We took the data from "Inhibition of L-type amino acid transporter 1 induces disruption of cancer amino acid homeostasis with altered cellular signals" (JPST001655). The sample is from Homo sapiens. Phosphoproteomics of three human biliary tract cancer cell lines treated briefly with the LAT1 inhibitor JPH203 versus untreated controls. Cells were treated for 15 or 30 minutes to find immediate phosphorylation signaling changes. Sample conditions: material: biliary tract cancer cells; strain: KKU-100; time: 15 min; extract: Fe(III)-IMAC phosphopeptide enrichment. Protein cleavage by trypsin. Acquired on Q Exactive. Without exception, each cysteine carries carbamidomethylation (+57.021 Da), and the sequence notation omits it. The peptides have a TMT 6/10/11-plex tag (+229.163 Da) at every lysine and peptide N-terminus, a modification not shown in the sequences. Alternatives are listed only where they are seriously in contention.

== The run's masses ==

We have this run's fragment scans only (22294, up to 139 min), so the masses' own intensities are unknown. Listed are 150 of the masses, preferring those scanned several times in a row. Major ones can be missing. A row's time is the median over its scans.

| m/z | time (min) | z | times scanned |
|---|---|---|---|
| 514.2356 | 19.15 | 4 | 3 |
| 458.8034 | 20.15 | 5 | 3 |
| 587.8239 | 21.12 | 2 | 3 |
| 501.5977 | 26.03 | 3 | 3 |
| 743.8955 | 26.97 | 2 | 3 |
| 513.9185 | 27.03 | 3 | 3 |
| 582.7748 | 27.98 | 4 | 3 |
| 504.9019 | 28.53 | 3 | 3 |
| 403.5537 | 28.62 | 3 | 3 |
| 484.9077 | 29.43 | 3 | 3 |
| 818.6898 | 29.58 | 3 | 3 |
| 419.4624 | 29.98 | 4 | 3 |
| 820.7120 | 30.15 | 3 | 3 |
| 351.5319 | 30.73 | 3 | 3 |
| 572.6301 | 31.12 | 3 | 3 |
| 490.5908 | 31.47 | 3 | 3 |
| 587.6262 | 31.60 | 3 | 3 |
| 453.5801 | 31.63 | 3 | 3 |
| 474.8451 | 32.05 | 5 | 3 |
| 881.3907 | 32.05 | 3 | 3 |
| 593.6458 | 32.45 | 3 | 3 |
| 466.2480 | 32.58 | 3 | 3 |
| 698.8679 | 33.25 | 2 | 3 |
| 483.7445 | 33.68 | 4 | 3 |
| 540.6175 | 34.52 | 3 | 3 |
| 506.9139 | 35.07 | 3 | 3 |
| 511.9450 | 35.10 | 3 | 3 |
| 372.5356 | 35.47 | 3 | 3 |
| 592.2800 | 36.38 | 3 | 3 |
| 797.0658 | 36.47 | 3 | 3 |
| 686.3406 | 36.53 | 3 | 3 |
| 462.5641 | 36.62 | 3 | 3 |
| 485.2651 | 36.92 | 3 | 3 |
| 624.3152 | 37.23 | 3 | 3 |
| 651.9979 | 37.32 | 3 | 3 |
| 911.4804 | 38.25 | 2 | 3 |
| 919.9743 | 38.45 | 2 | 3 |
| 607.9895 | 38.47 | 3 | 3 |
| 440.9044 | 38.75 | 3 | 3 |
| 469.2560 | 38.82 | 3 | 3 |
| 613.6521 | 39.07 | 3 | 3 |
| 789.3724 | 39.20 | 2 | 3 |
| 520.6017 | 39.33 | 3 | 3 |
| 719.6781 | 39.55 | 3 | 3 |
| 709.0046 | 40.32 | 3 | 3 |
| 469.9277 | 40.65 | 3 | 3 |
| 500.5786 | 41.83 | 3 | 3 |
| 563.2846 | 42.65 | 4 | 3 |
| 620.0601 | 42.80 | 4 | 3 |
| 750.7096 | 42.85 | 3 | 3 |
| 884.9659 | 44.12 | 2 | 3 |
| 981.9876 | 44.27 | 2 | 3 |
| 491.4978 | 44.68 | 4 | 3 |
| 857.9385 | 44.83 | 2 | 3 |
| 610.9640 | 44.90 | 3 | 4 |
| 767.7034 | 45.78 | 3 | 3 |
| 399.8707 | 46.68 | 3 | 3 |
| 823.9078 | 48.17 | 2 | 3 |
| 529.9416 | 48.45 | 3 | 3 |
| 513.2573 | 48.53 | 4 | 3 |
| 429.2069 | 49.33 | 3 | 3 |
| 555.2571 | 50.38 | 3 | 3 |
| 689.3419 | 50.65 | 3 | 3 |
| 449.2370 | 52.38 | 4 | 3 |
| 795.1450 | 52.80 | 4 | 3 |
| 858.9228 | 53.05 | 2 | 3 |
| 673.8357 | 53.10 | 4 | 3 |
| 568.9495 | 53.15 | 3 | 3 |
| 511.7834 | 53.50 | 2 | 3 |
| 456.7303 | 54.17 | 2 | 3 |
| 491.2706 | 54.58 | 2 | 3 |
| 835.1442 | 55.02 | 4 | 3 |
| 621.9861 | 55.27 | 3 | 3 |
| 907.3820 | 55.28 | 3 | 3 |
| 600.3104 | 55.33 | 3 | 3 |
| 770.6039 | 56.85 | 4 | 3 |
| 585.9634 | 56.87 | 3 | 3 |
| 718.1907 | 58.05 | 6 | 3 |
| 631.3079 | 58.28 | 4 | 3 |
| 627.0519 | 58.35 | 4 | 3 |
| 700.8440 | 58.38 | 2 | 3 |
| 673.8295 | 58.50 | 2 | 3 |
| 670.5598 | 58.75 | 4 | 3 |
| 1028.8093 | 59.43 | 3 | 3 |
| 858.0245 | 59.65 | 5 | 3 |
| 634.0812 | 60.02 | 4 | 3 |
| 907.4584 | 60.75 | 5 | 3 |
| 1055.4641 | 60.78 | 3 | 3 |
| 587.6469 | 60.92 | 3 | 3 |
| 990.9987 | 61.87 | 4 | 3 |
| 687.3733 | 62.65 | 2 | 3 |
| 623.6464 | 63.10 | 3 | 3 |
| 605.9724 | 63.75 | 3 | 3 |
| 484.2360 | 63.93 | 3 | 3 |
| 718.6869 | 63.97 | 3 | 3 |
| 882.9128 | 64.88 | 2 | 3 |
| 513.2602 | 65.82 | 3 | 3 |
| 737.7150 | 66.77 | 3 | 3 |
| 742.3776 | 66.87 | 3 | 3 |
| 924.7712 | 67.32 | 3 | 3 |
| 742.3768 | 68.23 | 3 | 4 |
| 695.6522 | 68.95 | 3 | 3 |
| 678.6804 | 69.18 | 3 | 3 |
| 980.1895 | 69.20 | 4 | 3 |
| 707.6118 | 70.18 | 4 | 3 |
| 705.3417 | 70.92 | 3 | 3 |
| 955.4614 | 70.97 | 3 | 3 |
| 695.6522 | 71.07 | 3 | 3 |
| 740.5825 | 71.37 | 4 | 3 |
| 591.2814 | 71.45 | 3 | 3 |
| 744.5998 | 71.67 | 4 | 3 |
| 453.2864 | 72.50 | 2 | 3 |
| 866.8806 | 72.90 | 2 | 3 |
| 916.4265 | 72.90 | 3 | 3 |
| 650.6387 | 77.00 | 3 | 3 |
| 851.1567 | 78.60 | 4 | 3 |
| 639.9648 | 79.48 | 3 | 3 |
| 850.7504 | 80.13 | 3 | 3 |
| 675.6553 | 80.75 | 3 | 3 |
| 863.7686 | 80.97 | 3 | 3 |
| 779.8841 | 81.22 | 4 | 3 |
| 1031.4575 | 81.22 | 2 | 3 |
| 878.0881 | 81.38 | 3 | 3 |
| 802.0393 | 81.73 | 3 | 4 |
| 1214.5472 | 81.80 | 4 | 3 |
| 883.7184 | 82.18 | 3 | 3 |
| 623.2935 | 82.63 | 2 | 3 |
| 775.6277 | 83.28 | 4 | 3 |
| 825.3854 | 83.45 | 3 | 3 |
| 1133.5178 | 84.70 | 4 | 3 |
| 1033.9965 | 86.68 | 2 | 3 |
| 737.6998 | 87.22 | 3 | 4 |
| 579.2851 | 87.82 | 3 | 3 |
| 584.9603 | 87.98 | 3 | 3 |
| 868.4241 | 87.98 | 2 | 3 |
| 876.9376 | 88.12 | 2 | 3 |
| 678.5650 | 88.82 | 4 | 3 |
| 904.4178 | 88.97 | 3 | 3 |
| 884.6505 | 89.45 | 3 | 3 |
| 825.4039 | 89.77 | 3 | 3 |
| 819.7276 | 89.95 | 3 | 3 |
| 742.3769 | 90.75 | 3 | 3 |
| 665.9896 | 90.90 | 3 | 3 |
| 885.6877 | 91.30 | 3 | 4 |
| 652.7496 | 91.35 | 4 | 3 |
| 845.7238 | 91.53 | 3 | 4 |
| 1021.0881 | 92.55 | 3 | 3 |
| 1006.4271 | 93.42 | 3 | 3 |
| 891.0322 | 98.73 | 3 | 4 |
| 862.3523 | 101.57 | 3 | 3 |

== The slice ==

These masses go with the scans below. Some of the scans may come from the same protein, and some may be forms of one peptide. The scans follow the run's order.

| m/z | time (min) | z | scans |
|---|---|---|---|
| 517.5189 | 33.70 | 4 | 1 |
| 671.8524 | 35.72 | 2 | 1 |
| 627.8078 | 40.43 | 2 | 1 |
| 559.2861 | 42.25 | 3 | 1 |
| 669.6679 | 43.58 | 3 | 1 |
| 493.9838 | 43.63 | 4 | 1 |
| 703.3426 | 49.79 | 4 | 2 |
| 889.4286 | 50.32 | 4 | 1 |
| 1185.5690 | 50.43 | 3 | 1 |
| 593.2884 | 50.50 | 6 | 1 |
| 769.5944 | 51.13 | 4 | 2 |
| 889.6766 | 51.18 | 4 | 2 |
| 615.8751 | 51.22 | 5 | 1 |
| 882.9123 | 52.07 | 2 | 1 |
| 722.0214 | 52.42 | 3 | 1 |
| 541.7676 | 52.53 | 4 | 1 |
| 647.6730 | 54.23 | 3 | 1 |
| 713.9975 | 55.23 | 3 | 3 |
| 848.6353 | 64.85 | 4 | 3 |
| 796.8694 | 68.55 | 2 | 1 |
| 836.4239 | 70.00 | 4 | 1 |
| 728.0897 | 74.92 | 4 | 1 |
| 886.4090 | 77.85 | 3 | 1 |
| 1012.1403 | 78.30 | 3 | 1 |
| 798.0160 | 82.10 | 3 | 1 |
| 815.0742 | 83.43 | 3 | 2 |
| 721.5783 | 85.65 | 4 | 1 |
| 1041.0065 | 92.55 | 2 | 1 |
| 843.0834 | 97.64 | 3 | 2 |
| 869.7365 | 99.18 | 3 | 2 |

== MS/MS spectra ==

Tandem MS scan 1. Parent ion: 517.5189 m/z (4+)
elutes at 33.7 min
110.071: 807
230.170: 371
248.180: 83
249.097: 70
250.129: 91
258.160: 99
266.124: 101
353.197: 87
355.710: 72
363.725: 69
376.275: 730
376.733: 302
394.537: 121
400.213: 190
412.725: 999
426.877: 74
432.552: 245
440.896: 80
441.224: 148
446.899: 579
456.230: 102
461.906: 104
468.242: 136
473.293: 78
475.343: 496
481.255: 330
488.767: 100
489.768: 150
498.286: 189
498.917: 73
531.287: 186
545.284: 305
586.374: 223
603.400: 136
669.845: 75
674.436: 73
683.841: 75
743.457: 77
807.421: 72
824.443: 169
Likeliest peptide: ERPPDHQHS(+79.97)AQVK
Confidence in the match: 0.99
Assigned peaks: {"imm. H": 110.071, "tag ion": 230.170, "b2^2": 258.160, "int. HQ": 266.124, "y1": 376.275, "b5^2": 412.725, "y2": 475.343, "b6^2": 481.255, "b2-NH3": 498.286, "b7^2": 545.284, "y3-NH3": 586.374, "y3": 603.400, "y4": 674.436, "b10-H3PO4^2": 683.841, "y5-H3PO4": 743.457, "b5-NH3": 807.421, "b5": 824.443}

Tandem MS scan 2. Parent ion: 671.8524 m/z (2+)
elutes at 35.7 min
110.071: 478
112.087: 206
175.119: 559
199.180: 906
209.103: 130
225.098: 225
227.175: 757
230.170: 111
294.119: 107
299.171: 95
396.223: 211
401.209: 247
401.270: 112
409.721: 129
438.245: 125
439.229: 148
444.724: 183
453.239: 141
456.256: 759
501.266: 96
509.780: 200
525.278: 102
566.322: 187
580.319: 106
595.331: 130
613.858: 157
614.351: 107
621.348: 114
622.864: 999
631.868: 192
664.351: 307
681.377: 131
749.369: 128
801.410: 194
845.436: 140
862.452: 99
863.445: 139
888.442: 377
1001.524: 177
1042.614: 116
Likeliest peptide: not identified

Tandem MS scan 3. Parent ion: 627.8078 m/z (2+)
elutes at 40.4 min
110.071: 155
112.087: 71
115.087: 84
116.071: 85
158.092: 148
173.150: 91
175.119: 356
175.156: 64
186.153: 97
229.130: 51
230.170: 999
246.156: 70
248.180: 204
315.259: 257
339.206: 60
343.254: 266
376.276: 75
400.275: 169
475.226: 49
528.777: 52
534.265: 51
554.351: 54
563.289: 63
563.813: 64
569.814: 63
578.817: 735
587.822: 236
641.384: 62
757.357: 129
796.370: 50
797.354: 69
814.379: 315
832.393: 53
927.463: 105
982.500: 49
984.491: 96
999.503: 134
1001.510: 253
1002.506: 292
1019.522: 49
Likeliest peptide: LGPGS(+79.97)SGGSAR
Confidence in the match: 0.55
Close rivals: LGPGSS(+79.97)GGSAR (0.40)
Assigned peaks (first sequence): {"imm. R-NH3": 112.087, "y1-NH3": 158.092, "y1": 175.119, "y2-NH3": 229.130, "tag ion": 230.170, "y2": 246.156, "a1": 315.259, "b1": 343.254, "b2": 400.275, "y6": 534.265, "b4": 554.351, "precursor-H3PO4^2": 578.817, "y9-H3PO4": 757.357, "y10-H3PO4": 814.379}

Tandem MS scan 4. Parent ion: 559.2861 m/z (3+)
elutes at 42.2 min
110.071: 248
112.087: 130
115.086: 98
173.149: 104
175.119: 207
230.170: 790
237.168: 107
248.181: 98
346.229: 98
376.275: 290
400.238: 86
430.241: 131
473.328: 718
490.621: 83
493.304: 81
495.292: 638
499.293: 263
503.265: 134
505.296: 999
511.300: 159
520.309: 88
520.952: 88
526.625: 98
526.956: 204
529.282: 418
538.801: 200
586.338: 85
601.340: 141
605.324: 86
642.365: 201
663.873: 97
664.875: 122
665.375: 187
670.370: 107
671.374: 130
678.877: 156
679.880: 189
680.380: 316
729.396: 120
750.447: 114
Likeliest peptide: M(+15.99)SELS(+79.97)SSRPK
Confidence in the match: 0.40
Close rivals: M(+15.99)SELSS(+79.97)SRPK (0.25); M(+15.99)SELSSS(+79.97)RPK (0.20)
Assigned peaks (first sequence): {"imm. R-NH3": 112.087, "tag ion": 230.170, "y2^2": 237.168, "y1": 376.275, "b2-CH4SO": 400.238, "y2": 473.328, "y7-H3PO4^2": 493.304, "precursor-H3PO4^3": 526.625, "b3-CH4SO": 529.282, "y9-H3PO4^2": 601.340, "b4-CH4SO": 642.365}

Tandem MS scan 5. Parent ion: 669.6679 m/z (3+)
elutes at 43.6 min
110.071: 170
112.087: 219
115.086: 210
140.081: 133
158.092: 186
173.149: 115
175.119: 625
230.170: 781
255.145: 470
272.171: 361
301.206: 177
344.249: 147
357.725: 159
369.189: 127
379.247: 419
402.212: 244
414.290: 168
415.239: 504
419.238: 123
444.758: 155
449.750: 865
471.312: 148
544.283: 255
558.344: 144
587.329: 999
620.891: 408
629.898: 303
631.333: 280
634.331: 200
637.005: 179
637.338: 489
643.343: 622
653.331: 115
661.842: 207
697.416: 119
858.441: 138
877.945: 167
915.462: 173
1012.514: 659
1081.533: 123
Likeliest peptide: ALGSRNS(+79.97)PGSQVASNPR
Confidence in the match: 0.99
Assigned peaks: {"imm. R-NH3": 112.087, "y1-NH3": 158.092, "y1": 175.119, "tag ion": 230.170, "y2-NH3": 255.145, "y2": 272.171, "b1": 301.206, "b5^2": 357.725, "y3-NH3": 369.189, "b2": 414.290, "b3": 471.312, "y5": 544.283, "b4": 558.344, "precursor-H3PO4^3": 637.005, "b5-NH3": 697.416, "y8": 858.441, "y9": 915.462, "y10": 1012.514, "y11-H3PO4": 1081.533}

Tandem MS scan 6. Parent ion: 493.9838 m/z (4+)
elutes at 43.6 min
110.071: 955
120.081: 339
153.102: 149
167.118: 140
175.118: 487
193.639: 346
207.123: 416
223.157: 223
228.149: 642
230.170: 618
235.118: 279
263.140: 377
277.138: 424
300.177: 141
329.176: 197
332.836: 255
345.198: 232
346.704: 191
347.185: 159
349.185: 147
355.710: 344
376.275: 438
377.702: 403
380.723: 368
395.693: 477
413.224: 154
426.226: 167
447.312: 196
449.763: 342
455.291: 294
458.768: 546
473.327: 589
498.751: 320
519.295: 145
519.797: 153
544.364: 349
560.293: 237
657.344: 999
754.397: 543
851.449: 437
Likeliest peptide: RS(+79.97)PAS(+79.97)PHPPPFTHR
Confidence in the match: 0.99
Assigned peaks: {"imm. H": 110.071, "imm. F": 120.081, "y1": 175.118, "b1^2": 193.639, "int. PH-CO": 207.123, "b2-H3PO4^2": 228.149, "tag ion": 230.170, "int. PH": 235.118, "b2^2": 277.138, "y5^2": 329.176, "y6^2": 377.702, "b5-H3PO4^2": 395.693, "y3": 413.224, "y7^2": 426.226, "b2-H3PO4": 455.291, "y4": 560.293, "y5": 657.344, "y6": 754.397, "y7": 851.449}

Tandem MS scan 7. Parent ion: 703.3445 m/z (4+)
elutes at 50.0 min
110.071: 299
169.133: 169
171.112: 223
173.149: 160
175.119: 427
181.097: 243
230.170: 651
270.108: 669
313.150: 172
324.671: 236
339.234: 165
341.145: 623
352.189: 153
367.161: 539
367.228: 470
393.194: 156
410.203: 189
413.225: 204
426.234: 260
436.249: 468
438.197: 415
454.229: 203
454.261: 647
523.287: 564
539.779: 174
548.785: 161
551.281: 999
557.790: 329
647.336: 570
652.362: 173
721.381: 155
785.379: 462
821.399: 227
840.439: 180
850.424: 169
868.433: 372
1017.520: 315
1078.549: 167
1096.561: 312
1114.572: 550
Likeliest peptide: HSPTSEPT(+79.97)PPGDALPPVSSPHTHR
Confidence in the match: 0.90
Assigned peaks: {"imm. H": 110.071, "y1": 175.119, "tag ion": 230.170, "int. PGD": 270.108, "a1": 339.234, "int. PGDA": 341.145, "int. PPGD": 367.161, "b1": 367.228, "y3": 413.225, "b2-H2O": 436.249, "int. PPGDA": 438.197, "int. PGDAL": 454.229, "b2": 454.261, "y10-H2O^2": 548.785, "int. PPGDAL": 551.281, "y10^2": 557.790, "y5": 647.336, "b4": 652.362, "b5-H2O": 721.381, "y7": 821.399, "a6": 840.439, "b6-H2O": 850.424, "b6": 868.433, "y9": 1017.520, "y10-H2O": 1096.561, "y10": 1114.572}

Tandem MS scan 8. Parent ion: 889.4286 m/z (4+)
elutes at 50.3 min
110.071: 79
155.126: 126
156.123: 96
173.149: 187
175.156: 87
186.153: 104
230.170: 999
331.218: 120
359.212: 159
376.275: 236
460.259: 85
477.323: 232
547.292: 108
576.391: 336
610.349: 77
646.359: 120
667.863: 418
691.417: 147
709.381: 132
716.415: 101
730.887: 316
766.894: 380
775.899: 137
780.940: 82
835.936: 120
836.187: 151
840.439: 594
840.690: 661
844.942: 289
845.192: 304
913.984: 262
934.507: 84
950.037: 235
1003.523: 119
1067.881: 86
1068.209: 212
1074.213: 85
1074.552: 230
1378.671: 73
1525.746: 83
Likeliest peptide: ETSVSKEDT(+79.97)DHEEKAS(+79.97)NEDVTK
Confidence in the match: 0.95
Assigned peaks: {"imm. H": 110.071, "tag ion": 230.170, "a1": 331.218, "b1": 359.212, "y1": 376.275, "b2": 460.259, "y2": 477.323, "b3": 547.292, "y3": 576.391, "b7^2": 610.349, "b4": 646.359, "b8^2": 667.863, "y4": 691.417, "b9-H3PO4^2": 709.381, "y9-H3PO4^2": 716.415, "b10-H3PO4^2": 766.894, "y10-H3PO4^2": 780.940, "y12-H3PO4^2": 913.984, "y6": 934.507, "y7-H3PO4": 1003.523, "y8-H3PO4": 1074.552}

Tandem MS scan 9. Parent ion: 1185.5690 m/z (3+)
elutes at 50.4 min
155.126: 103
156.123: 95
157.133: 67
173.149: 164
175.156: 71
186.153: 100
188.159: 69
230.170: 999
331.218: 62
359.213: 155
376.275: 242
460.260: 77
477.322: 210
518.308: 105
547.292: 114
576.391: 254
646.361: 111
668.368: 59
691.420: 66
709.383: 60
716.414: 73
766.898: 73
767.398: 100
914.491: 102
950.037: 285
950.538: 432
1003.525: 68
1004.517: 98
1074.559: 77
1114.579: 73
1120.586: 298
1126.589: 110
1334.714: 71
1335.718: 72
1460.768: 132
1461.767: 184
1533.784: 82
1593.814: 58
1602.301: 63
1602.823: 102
Same neutral mass as scan 8, in a different charge state and at about the same time. The peaks in common include scan 8's b1, b2, b3, b4, y1, y2, y3 and y4.
Likeliest peptide: ETSVSKEDT(+79.97)DHEEKAS(+79.97)NEDVTK
Confidence in the match: 0.85
Close rivals: ETSVS(+79.97)KEDTDHEEKAS(+79.97)NEDVTK (0.10)
Assigned peaks (first sequence): {"tag ion": 230.170, "a1": 331.218, "b1": 359.213, "y1": 376.275, "b2": 460.260, "y2": 477.322, "b3": 547.292, "y3": 576.391, "b4": 646.361, "y4": 691.420, "b9-H3PO4^2": 709.383, "y9-H3PO4^2": 716.414, "b10-H3PO4^2": 766.898, "b10-H3PO4^2+i": 767.398, "y7-H3PO4": 1003.525, "y8-H3PO4": 1074.559, "b8": 1334.714, "b8+i": 1335.718}

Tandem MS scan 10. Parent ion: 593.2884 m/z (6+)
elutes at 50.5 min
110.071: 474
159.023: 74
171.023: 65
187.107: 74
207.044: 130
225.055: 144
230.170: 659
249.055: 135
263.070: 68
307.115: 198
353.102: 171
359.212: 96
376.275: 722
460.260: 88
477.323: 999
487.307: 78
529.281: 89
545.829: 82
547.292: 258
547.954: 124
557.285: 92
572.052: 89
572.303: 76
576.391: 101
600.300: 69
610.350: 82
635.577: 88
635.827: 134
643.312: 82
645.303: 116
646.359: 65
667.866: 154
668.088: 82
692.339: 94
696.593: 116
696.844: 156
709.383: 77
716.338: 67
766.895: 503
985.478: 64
The same neutral mass as scan 8, at another charge and at about the same time. Shared peaks include that scan's b2, b3, b4, b7^2, b8^2, y1, y2 and y3.
Likeliest peptide: ETSVSKEDT(+79.97)DHEEKAS(+79.97)NEDVTK
Confidence in the match: 0.98
Assigned peaks: {"imm. H": 110.071, "int. SV": 187.107, "tag ion": 230.170, "b1": 359.212, "y1": 376.275, "b2": 460.260, "y2": 477.323, "int. KE": 487.307, "b3-H2O": 529.281, "b6^2": 545.829, "b3": 547.292, "y3": 576.391, "b7^2": 610.350, "b4": 646.359, "b8^2": 667.866, "b9-H3PO4^2": 709.383, "b10-H3PO4^2": 766.895}

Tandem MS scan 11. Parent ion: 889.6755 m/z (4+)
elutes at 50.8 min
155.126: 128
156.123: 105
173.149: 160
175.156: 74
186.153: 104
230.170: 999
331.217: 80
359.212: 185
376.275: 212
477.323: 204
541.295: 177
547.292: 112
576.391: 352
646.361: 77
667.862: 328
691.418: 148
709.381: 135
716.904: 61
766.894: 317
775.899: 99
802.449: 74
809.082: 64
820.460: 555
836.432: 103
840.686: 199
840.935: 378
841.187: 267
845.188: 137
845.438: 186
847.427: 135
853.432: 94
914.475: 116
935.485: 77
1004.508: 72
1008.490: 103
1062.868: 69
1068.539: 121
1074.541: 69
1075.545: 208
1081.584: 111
Likeliest peptide: ETSVSKEDT(+79.97)DHEEKAS(+79.97)NEDVTK at M+1
Confidence in the match: 0.75
Close rivals: ETSVS(+79.97)KEDTDHEEKAS(+79.97)NEDVTK at M+1 (0.15)
Assigned peaks (first sequence): {"tag ion": 230.170, "a1": 331.217, "b1": 359.212, "y1": 376.275, "y2": 477.323, "b3": 547.292, "y3": 576.391, "b4": 646.361, "b8^2": 667.862, "y4": 691.418, "b9-H3PO4^2": 709.381, "b10-H3PO4^2": 766.894, "y5-H2O": 802.449, "y5": 820.460}

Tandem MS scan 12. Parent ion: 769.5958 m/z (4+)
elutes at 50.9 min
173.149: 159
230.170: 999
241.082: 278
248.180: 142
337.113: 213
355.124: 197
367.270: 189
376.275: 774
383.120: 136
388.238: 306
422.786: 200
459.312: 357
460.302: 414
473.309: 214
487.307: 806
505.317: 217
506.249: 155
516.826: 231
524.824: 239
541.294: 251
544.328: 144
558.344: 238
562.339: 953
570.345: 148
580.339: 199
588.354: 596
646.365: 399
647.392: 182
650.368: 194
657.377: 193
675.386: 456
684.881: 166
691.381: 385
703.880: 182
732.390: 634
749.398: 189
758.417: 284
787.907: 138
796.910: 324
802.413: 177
Likeliest peptide: TGVTSTS(+79.97)DS(+79.97)EEEGDDQEGEKK
Confidence in the match: 0.60
Close rivals: TGVTST(+79.97)SDS(+79.97)EEEGDDQEGEKK (0.15); TGVTST(+79.97)S(+79.97)DSEEEGDDQEGEKK (0.15)
Assigned peaks (first sequence): {"tag ion": 230.170, "y2^2": 367.270, "y1": 376.275, "b2": 388.238, "y3-H2O^2": 422.786, "a3": 459.312, "y4^2": 460.302, "b3": 487.307, "y5^2": 524.824, "int. GEK": 544.328, "b4-H2O": 570.345, "y6-NH3^2": 580.339, "b4": 588.354, "y7^2": 646.365, "a5": 647.392, "b5-H2O": 657.377, "b5": 675.386, "y8^2": 703.880, "y9^2": 732.390, "b6-H2O": 758.417, "y10-H2O^2": 787.907, "y10^2": 796.910}

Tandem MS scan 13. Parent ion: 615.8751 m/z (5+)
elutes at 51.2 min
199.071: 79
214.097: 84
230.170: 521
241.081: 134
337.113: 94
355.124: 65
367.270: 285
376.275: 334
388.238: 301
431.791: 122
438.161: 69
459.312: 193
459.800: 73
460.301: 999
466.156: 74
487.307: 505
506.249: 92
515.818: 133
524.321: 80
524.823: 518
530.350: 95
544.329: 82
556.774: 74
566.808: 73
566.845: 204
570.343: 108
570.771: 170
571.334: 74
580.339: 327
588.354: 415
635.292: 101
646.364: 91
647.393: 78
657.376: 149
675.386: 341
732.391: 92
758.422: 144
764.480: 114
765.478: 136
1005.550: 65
Likeliest peptide: TGVTSTS(+79.97)DS(+79.97)EEEGDDQEGEKK
Confidence in the match: 0.40
Close rivals: TGVTST(+79.97)SDS(+79.97)EEEGDDQEGEKK (0.30); TGVTST(+79.97)S(+79.97)DSEEEGDDQEGEKK (0.25)
Assigned peaks (first sequence): {"tag ion": 230.170, "y2^2": 367.270, "y1": 376.275, "b2": 388.238, "y3^2": 431.791, "a3": 459.312, "y4^2": 460.301, "b3": 487.307, "y5-H2O^2": 515.818, "y5^2": 524.823, "int. GEK": 544.329, "b4-H2O": 570.343, "y6-NH3^2": 580.339, "b4": 588.354, "y7^2": 646.364, "a5": 647.393, "b5-H2O": 657.376, "b5": 675.386, "y9^2": 732.391, "b6-H2O": 758.422}

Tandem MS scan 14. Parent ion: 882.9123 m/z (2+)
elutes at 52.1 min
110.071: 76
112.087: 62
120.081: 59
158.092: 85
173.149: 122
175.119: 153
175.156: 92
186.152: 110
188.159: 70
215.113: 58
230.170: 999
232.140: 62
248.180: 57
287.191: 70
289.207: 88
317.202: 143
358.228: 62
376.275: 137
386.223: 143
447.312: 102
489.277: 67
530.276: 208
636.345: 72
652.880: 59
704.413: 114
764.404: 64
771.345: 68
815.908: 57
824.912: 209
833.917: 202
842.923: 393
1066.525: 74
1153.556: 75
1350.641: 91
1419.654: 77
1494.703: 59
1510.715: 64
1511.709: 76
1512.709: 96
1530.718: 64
Likeliest peptide: SS(+79.97)QSSSQQFSGIGR
Confidence in the match: 0.95
Assigned peaks: {"imm. R-NH3": 112.087, "imm. F": 120.081, "y1-NH3": 158.092, "y1": 175.119, "y2-NH3": 215.113, "tag ion": 230.170, "y2": 232.140, "a1": 289.207, "b1": 317.202, "b2-H3PO4": 386.223, "y5": 489.277, "y6": 636.345, "y7": 764.404, "precursor-H3PO4^2": 833.917, "y10": 1066.525, "y11": 1153.556, "y13-H3PO4": 1350.641}

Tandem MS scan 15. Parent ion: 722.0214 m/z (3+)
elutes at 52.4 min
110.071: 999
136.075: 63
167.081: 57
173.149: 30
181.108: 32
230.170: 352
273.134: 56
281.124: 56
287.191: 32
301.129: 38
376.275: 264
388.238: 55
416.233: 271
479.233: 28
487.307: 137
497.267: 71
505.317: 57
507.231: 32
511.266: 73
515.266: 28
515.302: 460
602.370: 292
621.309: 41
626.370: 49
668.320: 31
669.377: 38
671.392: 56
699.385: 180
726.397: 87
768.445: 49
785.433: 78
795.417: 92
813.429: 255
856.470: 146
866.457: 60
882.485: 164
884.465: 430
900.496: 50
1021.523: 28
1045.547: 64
Likeliest peptide: GEVPGGSAHYGGPS(+79.97)PEK
Confidence in the match: 0.99
Assigned peaks: {"imm. H": 110.071, "imm. Y": 136.075, "tag ion": 230.170, "int. HY-CO": 273.134, "b1": 287.191, "int. HY": 301.129, "y1": 376.275, "a2": 388.238, "b2": 416.233, "a3": 487.307, "y2": 505.317, "int. PGGSAH": 507.231, "b9^2": 511.266, "b3": 515.302, "y3": 602.370, "b11^2": 621.309, "b5": 669.377, "y4-H3PO4": 671.392, "b6": 726.397, "y5-H3PO4": 768.445, "a7": 785.433, "b7-H2O": 795.417, "b7": 813.429, "a8": 856.470, "b8-H2O": 866.457, "y7-H3PO4": 882.485, "b8": 884.465, "b9": 1021.523, "y8-H3PO4": 1045.547}

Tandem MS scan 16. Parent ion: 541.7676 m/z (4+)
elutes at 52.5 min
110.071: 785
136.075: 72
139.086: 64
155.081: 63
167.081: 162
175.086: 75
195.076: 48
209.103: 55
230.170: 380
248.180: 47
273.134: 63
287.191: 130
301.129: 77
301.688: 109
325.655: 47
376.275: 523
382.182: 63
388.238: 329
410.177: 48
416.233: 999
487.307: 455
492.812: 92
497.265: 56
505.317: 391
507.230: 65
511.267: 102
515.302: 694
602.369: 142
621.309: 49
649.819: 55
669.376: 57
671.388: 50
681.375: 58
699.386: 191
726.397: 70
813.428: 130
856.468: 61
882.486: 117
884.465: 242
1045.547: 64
The same neutral mass as scan 15, in a different charge state and at about the same time. Shared peaks include that scan's b6, b7, b8, b9^2, b11^2, y1, y2 and y3.
Likeliest peptide: GEVPGGSAHYGGPS(+79.97)PEK
Confidence in the match: 0.99
Assigned peaks: {"imm. H": 110.071, "imm. Y": 136.075, "int. PG": 155.081, "int. AH": 209.103, "tag ion": 230.170, "int. HY-CO": 273.134, "b1": 287.191, "int. HY": 301.129, "y3^2": 301.688, "y1": 376.275, "a2": 388.238, "b2": 416.233, "a3": 487.307, "y2": 505.317, "int. PGGSAH": 507.230, "b9^2": 511.267, "b3": 515.302, "y3": 602.369, "b11^2": 621.309, "b12^2": 649.819, "b5": 669.376, "y4-H3PO4": 671.388, "b6": 726.397, "b7": 813.428, "a8": 856.468, "y7-H3PO4": 882.486, "b8": 884.465, "y8-H3PO4": 1045.547}

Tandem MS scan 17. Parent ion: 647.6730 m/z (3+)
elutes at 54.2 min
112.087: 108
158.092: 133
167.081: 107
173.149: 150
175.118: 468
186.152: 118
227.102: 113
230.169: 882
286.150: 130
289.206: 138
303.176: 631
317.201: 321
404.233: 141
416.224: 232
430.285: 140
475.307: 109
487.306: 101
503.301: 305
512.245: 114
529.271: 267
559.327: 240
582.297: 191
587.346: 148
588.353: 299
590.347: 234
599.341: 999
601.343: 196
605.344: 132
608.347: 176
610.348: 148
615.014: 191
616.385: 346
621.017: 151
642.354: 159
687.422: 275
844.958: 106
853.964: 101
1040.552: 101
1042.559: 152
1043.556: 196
Likeliest peptide: SLES(+79.97)SKEIPEQR
Confidence in the match: 0.65
Close rivals: SLESS(+79.97)KEIPEQR (0.30)
Assigned peaks (first sequence): {"imm. R-NH3": 112.087, "y1-NH3": 158.092, "y1": 175.118, "int. PE": 227.102, "tag ion": 230.169, "y2-NH3": 286.150, "a1": 289.206, "y2": 303.176, "b1": 317.201, "b2": 430.285, "int. KE": 487.306, "y4-NH3": 512.245, "y4": 529.271, "b3": 559.327, "y8-H2O^2": 599.341, "b7-H3PO4^2": 601.343, "y8^2": 608.347, "precursor-H3PO4^3": 615.014, "y5": 642.354, "int. SKEI": 687.422}

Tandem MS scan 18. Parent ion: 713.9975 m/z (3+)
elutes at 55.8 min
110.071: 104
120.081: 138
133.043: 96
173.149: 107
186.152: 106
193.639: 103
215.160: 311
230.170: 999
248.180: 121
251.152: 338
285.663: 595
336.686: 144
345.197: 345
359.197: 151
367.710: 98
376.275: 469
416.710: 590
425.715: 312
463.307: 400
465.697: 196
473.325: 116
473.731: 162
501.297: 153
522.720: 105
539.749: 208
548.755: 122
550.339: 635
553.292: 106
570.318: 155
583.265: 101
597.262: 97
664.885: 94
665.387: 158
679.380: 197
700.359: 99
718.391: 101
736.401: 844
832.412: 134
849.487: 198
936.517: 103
Likeliest peptide: RDS(+79.97)FDNCSLGESSK
Confidence in the match: 0.99
Assigned peaks: {"imm. F": 120.081, "imm. C(cam)": 133.043, "b1^2": 193.639, "tag ion": 230.170, "b2^2": 251.152, "b3-H3PO4^2": 285.663, "b4-H3PO4^2": 359.197, "y1": 376.275, "b5-H3PO4^2": 416.710, "y2": 463.307, "b5^2": 465.697, "b6-H3PO4^2": 473.731, "b2": 501.297, "b6^2": 522.720, "y3": 550.339, "b3-H3PO4": 570.318, "b8-H3PO4^2": 597.262, "y4": 679.380, "y5-H2O": 718.391, "y5": 736.401, "b5-H3PO4": 832.412, "y6": 849.487, "y7": 936.517}

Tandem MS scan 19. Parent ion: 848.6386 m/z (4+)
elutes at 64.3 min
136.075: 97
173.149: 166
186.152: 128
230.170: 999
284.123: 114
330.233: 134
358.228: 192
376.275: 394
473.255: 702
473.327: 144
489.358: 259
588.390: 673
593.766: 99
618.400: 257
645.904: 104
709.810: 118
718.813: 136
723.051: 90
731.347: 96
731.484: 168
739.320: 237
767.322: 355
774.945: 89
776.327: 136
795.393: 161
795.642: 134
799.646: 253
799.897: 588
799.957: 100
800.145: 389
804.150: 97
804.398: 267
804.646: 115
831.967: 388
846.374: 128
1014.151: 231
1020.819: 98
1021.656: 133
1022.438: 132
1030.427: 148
Likeliest peptide: not identified

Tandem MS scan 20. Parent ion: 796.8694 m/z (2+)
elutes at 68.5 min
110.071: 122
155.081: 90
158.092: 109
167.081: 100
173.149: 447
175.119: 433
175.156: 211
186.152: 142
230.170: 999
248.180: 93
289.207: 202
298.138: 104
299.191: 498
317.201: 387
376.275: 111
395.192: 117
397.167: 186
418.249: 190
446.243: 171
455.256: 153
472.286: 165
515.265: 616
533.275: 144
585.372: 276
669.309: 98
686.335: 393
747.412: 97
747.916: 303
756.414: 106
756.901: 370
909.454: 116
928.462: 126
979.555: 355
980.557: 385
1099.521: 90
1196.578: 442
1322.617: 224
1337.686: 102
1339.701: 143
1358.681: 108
Likeliest peptide: S(+79.97)PGNLEGPWGGGR
Confidence in the match: 0.90
Assigned peaks: {"y1-NH3": 158.092, "y1": 175.119, "tag ion": 230.170, "b1": 397.167, "y7-NH3": 669.309, "y7": 686.335, "y9": 928.462, "y11": 1099.521, "y12": 1196.578}

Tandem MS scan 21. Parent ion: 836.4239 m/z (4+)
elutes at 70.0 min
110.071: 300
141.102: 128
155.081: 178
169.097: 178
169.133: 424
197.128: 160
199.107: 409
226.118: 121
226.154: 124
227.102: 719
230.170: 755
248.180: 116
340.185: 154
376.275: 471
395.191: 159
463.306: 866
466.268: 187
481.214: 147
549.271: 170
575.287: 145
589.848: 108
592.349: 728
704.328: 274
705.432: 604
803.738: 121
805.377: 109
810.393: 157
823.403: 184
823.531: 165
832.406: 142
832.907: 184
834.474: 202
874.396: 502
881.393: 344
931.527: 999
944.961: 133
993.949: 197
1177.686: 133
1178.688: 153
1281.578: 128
Likeliest peptide: SEEETS(+79.97)PLVTHQNPAGPVASAPELESK
Confidence in the match: 0.90
Assigned peaks: {"imm. H": 110.071, "int. PA-CO": 141.102, "int. GP": 155.081, "int. PA": 169.097, "int. PV-CO": 169.133, "int. PV": 197.128, "int. PE-CO": 199.107, "int. PAG": 226.118, "int. PE": 227.102, "tag ion": 230.170, "int. PEL": 340.185, "y1": 376.275, "y2": 463.306, "y6^2": 466.268, "int. THQN": 481.214, "b3": 575.287, "y3": 592.349, "b4": 704.328, "y4": 705.432, "b5": 805.377, "b13-H3PO4^2": 832.406, "b13-H3PO4^2+i": 832.907, "y5": 834.474, "b6-H3PO4": 874.396, "b13^2": 881.393, "y6": 931.527, "b16-H3PO4^2": 944.961, "b16^2": 993.949, "b9": 1281.578}

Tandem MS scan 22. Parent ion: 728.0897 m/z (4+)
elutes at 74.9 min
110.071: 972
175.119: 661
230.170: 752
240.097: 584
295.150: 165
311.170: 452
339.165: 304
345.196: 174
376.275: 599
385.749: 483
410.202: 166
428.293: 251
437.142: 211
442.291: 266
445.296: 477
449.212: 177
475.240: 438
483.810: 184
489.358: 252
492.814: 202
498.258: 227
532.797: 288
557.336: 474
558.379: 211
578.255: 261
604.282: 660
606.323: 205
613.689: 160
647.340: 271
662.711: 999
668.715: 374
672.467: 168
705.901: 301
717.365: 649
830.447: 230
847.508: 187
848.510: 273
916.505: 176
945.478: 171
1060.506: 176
Likeliest peptide: KNS(+79.97)ITEIS(+79.97)DNEDDLLEYHR
Confidence in the match: 0.98
Assigned peaks: {"imm. H": 110.071, "y1": 175.119, "tag ion": 230.170, "y2-NH3": 295.150, "b3-H3PO4^2": 385.749, "b4-H3PO4^2": 442.291, "y3": 475.240, "b5-H3PO4^2": 492.814, "b5-H2O^2": 532.797, "b6-H3PO4^2": 557.336, "y4": 604.282, "b6^2": 606.323, "y5": 717.365, "y6": 830.447, "y7": 945.478, "y8": 1060.506}

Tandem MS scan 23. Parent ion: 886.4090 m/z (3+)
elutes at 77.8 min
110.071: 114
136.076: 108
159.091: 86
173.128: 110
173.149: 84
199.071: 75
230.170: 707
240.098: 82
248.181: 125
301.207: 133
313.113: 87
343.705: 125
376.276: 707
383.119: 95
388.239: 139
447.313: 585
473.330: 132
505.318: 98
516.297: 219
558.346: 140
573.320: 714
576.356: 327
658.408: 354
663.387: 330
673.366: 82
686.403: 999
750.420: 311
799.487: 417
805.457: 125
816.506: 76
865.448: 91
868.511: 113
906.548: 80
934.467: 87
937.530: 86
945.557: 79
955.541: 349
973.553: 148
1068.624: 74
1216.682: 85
Likeliest peptide: ASQGLLSSIENS(+79.97)ES(+79.97)DSSEAK
Confidence in the match: 0.85
Close rivals: ASQGLLSS(+79.97)IENSES(+79.97)DSSEAK (0.05)
Assigned peaks (first sequence): {"tag ion": 230.170, "b1": 301.207, "y1": 376.276, "b2": 388.239, "y2": 447.313, "b3": 516.297, "y3-H2O": 558.346, "b4": 573.320, "y3": 576.356, "a5": 658.408, "y4": 663.387, "b5": 686.403, "y5": 750.420, "b6": 799.487, "y6": 865.448, "b7-H2O": 868.511, "y7-H3PO4": 934.467, "a8": 945.557, "b8-H2O": 955.541, "b8": 973.553, "b9-H2O": 1068.624}

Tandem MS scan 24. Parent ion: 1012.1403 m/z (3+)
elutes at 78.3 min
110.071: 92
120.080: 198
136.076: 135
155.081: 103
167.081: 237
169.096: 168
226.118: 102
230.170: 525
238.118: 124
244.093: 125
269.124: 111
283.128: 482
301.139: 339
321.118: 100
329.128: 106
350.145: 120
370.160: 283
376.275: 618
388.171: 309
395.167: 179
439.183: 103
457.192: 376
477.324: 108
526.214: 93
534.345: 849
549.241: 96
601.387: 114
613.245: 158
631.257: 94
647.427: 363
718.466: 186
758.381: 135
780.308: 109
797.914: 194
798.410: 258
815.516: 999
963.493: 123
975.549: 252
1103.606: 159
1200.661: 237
Likeliest peptide: no reliable match

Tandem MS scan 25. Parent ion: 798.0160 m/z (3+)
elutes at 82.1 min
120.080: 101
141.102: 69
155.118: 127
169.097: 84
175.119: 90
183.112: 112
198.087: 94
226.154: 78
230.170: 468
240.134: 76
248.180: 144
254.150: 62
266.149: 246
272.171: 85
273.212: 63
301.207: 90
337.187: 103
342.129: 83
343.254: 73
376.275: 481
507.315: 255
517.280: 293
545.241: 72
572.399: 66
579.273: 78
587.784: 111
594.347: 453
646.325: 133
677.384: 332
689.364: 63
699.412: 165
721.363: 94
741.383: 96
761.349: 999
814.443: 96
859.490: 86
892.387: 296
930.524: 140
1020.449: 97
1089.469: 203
Likeliest peptide: ATDEDMQS(+79.97)LAS(+79.97)LM(+15.99)SMK
Confidence in the match: 0.99
Assigned peaks: {"tag ion": 230.170, "a1": 273.212, "b1": 301.207, "y1": 376.275, "y2": 507.315, "b3": 517.280, "y3": 594.347, "b4": 646.325, "y4-CH4SO": 677.384, "y4": 741.383, "b5": 761.349, "b6": 892.387, "b7": 1020.449, "b8-H3PO4": 1089.469}

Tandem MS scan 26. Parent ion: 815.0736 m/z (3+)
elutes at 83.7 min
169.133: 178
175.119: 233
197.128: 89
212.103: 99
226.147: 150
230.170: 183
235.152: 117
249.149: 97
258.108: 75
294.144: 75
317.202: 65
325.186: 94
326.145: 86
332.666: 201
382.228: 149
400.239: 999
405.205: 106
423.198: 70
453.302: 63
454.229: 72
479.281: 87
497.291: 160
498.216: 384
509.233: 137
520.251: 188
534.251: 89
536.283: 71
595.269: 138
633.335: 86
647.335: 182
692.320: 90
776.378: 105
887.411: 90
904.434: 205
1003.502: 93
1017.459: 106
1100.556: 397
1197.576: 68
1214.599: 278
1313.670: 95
Likeliest peptide: ST(+79.97)PPPNNLVNPVQELETER
Confidence in the match: 0.95
Assigned peaks: {"int. PV-CO": 169.133, "y1": 175.119, "int. PV": 197.128, "int. PN": 212.103, "tag ion": 230.170, "int. QE": 258.108, "b1": 317.202, "int. PVQ": 325.186, "int. PNN": 326.145, "b2-H3PO4": 400.239, "y3": 405.205, "int. PPNN": 423.198, "int. PVQE": 454.229, "b3-H3PO4": 497.291, "b2": 498.216, "int. PPPNN": 520.251, "y4": 534.251, "int. PPNNL": 536.283, "b3": 595.269, "int. PPPNNL": 633.335, "y5": 647.335, "b4": 692.320, "y6": 776.378, "y7-NH3": 887.411, "y7": 904.434, "y8": 1003.502, "b7": 1017.459, "y9": 1100.556, "y10-NH3": 1197.576, "y10": 1214.599, "y11": 1313.670}

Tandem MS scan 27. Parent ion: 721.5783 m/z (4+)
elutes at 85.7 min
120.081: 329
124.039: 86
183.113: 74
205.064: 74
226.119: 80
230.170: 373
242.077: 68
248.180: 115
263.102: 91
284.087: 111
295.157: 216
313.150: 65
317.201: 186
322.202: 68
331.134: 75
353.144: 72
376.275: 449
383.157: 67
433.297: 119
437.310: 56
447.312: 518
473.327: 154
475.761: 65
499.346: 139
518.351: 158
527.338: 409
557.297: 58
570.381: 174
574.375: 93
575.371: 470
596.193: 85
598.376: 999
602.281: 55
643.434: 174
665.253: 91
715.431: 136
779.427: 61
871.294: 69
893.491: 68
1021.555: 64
Likeliest peptide: SPLAPS(+79.97)EGAGS(+79.97)DVFDGDLGM(+15.99)GAAK
Confidence in the match: 0.90
Assigned peaks: {"imm. F": 120.081, "int. GM(+15.99)": 205.064, "tag ion": 230.170, "int. FD": 263.102, "b1": 317.201, "y1": 376.275, "y2": 447.312, "a3": 499.346, "y3": 518.351, "b3": 527.338, "a4": 570.381, "y4": 575.371, "b4": 598.376, "y6-CH4SO": 715.431, "y6": 779.427, "b7-H3PO4": 893.491, "b9-H3PO4": 1021.555}

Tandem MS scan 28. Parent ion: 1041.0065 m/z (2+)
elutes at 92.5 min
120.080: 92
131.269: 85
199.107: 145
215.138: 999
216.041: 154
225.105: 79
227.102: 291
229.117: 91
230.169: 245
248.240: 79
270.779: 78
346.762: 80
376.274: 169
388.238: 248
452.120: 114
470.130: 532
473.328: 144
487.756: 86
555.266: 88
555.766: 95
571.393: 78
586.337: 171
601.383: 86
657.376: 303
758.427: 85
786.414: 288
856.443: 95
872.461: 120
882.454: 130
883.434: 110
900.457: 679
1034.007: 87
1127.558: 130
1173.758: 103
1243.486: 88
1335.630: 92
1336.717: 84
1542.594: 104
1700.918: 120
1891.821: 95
Likeliest peptide: GTPTAENPEY(+79.97)LGLDVPV
Confidence in the match: 0.90
Assigned peaks: {"int. TP": 199.107, "y2": 215.138, "imm. Y(ph)": 216.041, "int. PE": 227.102, "int. LD": 229.117, "tag ion": 230.169, "b2": 388.238, "int. PEY(+79.97)-H2O": 452.120, "int. PEY(+79.97)": 470.130, "b4": 586.337, "b5": 657.376, "a6": 758.427, "b6": 786.414, "a7": 872.461, "b7-H2O": 882.454, "b7-NH3": 883.434, "b7": 900.457}

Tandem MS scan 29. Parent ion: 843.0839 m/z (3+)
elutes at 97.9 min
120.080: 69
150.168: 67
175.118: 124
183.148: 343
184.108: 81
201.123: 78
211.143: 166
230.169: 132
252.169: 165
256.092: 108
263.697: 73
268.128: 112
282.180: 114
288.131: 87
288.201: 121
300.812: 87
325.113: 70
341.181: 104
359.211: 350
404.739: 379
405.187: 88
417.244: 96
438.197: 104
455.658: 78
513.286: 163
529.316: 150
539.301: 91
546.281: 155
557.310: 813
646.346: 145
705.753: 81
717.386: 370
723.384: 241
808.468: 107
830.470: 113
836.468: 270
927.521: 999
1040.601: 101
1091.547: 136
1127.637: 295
Likeliest peptide: EPTPS(+79.97)IAS(+79.97)DISLPIATQELR
Confidence in the match: 0.90
Assigned peaks: {"y1": 175.118, "int. LP-CO": 183.148, "int. IS": 201.123, "int. LP": 211.143, "tag ion": 230.169, "int. PIA": 282.180, "y2": 288.201, "b1": 359.211, "y3": 417.244, "a3": 529.316, "b3-H2O": 539.301, "b3": 557.310, "y5": 646.346, "y6": 717.386, "b5-H3PO4": 723.384, "y7": 830.470, "b6-H3PO4": 836.468, "y8": 927.521, "y9": 1040.601, "y10": 1127.637}

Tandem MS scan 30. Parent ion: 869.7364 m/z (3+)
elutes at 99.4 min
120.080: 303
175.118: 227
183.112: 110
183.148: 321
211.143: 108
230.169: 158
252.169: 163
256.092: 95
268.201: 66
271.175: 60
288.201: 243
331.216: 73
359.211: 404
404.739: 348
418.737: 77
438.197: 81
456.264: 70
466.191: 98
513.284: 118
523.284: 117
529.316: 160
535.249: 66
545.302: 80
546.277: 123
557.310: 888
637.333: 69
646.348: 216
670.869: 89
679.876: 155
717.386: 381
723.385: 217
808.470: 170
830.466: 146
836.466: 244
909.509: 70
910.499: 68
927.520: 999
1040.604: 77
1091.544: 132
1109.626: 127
Against scan 29, the neutral mass is about 79.96 Da heavier. Recurring here: scan 29's b3, y1, y2, y5, y6, y7, y8 and y9.
Likeliest peptide: EPTPS(+79.97)IAS(+79.97)DIS(+79.97)LPIATQELR
Confidence in the match: 0.95
Assigned peaks: {"y1": 175.118, "int. LP-CO": 183.148, "int. LP": 211.143, "tag ion": 230.169, "y2-NH3": 271.175, "y2": 288.201, "a1": 331.216, "b1": 359.211, "b2": 456.264, "a3": 529.316, "y4": 545.302, "b3": 557.310, "y5": 646.348, "y6": 717.386, "b5-H3PO4": 723.385, "y7": 830.466, "b6-H3PO4": 836.466, "y8-H2O": 909.509, "y8-NH3": 910.499, "y8": 927.520, "y9": 1040.604, "y10-H3PO4": 1109.626}

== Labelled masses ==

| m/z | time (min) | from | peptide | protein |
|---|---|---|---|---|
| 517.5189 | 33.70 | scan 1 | ERPPDHQHS(+79.97)AQVK | ESYT2 |
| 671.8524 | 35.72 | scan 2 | no label | - |
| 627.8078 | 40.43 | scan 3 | LGPGS(+79.97)SGGSAR (site uncertain) | TMEM11 |
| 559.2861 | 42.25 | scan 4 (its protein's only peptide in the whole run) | M(+15.99)SELS(+79.97)SSRPK (site uncertain) | HLTF (rests on one peptide) |
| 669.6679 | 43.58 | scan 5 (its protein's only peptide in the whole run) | ALGSRNS(+79.97)PGSQVASNPR | XRN2 (rests on one peptide) |
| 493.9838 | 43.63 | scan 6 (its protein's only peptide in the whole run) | RS(+79.97)PAS(+79.97)PHPPPFTHR | CPEB4 (rests on one peptide) |
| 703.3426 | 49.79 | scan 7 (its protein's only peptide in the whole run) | HSPTSEPT(+79.97)PPGDALPPVSSPHTHR | EPS8L2 (rests on one peptide) |
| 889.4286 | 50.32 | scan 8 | ETSVSKEDT(+79.97)DHEEKAS(+79.97)NEDVTK | PSIP1 |
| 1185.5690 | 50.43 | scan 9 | ETSVSKEDT(+79.97)DHEEKAS(+79.97)NEDVTK (site uncertain) | PSIP1 |
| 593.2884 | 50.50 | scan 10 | ETSVSKEDT(+79.97)DHEEKAS(+79.97)NEDVTK | PSIP1 |
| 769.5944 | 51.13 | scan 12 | TGVTSTS(+79.97)DS(+79.97)EEEGDDQEGEKK (site uncertain) | PSIP1 |
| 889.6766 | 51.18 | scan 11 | ETSVSKEDT(+79.97)DHEEKAS(+79.97)NEDVTK at M+1 (site uncertain) | PSIP1 |
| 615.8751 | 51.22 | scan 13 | TGVTSTS(+79.97)DS(+79.97)EEEGDDQEGEKK (site uncertain) | PSIP1 |
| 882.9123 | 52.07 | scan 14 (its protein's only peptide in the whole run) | SS(+79.97)QSSSQQFSGIGR | DDX17 (rests on one peptide) |
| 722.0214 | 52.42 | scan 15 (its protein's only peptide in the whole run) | GEVPGGSAHYGGPS(+79.97)PEK | RECQL5 (rests on one peptide) |
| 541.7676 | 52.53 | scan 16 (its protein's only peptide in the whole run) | GEVPGGSAHYGGPS(+79.97)PEK | RECQL5 (rests on one peptide) |
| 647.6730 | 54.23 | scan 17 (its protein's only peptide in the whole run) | SLES(+79.97)SKEIPEQR (site uncertain) | RSPO3 (rests on one peptide) |
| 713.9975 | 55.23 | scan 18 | RDS(+79.97)FDNCSLGESSK | RIF1 |
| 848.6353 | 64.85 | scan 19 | no label | - |
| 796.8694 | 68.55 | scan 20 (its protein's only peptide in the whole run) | S(+79.97)PGNLEGPWGGGR | GTPBP6 (rests on one peptide) |
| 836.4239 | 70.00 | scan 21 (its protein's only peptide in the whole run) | SEEETS(+79.97)PLVTHQNPAGPVASAPELESK | SLC1A4 (rests on one peptide) |
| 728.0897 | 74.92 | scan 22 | KNS(+79.97)ITEIS(+79.97)DNEDDLLEYHR | PHLDB1 |
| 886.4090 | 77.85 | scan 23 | ASQGLLSSIENS(+79.97)ES(+79.97)DSSEAK (site uncertain) | RIF1 |
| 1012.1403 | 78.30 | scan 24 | no label | - |
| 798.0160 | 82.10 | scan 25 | ATDEDMQS(+79.97)LAS(+79.97)LM(+15.99)SMK | EHBP1 |
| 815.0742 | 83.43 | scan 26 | ST(+79.97)PPPNNLVNPVQELETER | EHBP1 |
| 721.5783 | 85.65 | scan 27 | SPLAPS(+79.97)EGAGS(+79.97)DVFDGDLGM(+15.99)GAAK | ERBB2 |
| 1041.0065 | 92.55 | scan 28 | GTPTAENPEY(+79.97)LGLDVPV | ERBB2 |
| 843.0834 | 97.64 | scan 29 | EPTPS(+79.97)IAS(+79.97)DISLPIATQELR | ESYT2 |
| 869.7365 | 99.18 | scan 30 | EPTPS(+79.97)IAS(+79.97)DIS(+79.97)LPIATQELR | ESYT2 |

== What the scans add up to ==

- Scans 1, 29 and 30: 2 peptides of Extended synaptotagmin-2 (ESYT2, A0FGR8). These scans cover residues 661-673 and 751-770 of its 921 residues.
- Scans 8, 9, 10, 11, 12 and 13: 2 peptides of PC4 and SFRS1-interacting protein (PSIP1, O75475). These scans cover residues 114-135 and 267-287 of its 530 residues.
- Scans 18 and 23: 2 peptides of Telomere-associated protein RIF1 (RIF1, Q5UIP0). These scans cover residues 1541-1560 and 1686-1699 of its 2472 residues.
- Scans 25 and 26: 2 peptides of EH domain-binding protein 1 (EHBP1, Q8NDI1). These scans cover residues 164-179 and 377-395 of its 1231 residues.
- Scans 27 and 28: 2 peptides of Receptor tyrosine-protein kinase erbB-2 (ERBB2, P04626). These scans cover residues 1073-1096 and 1239-1255 of its 1255 residues.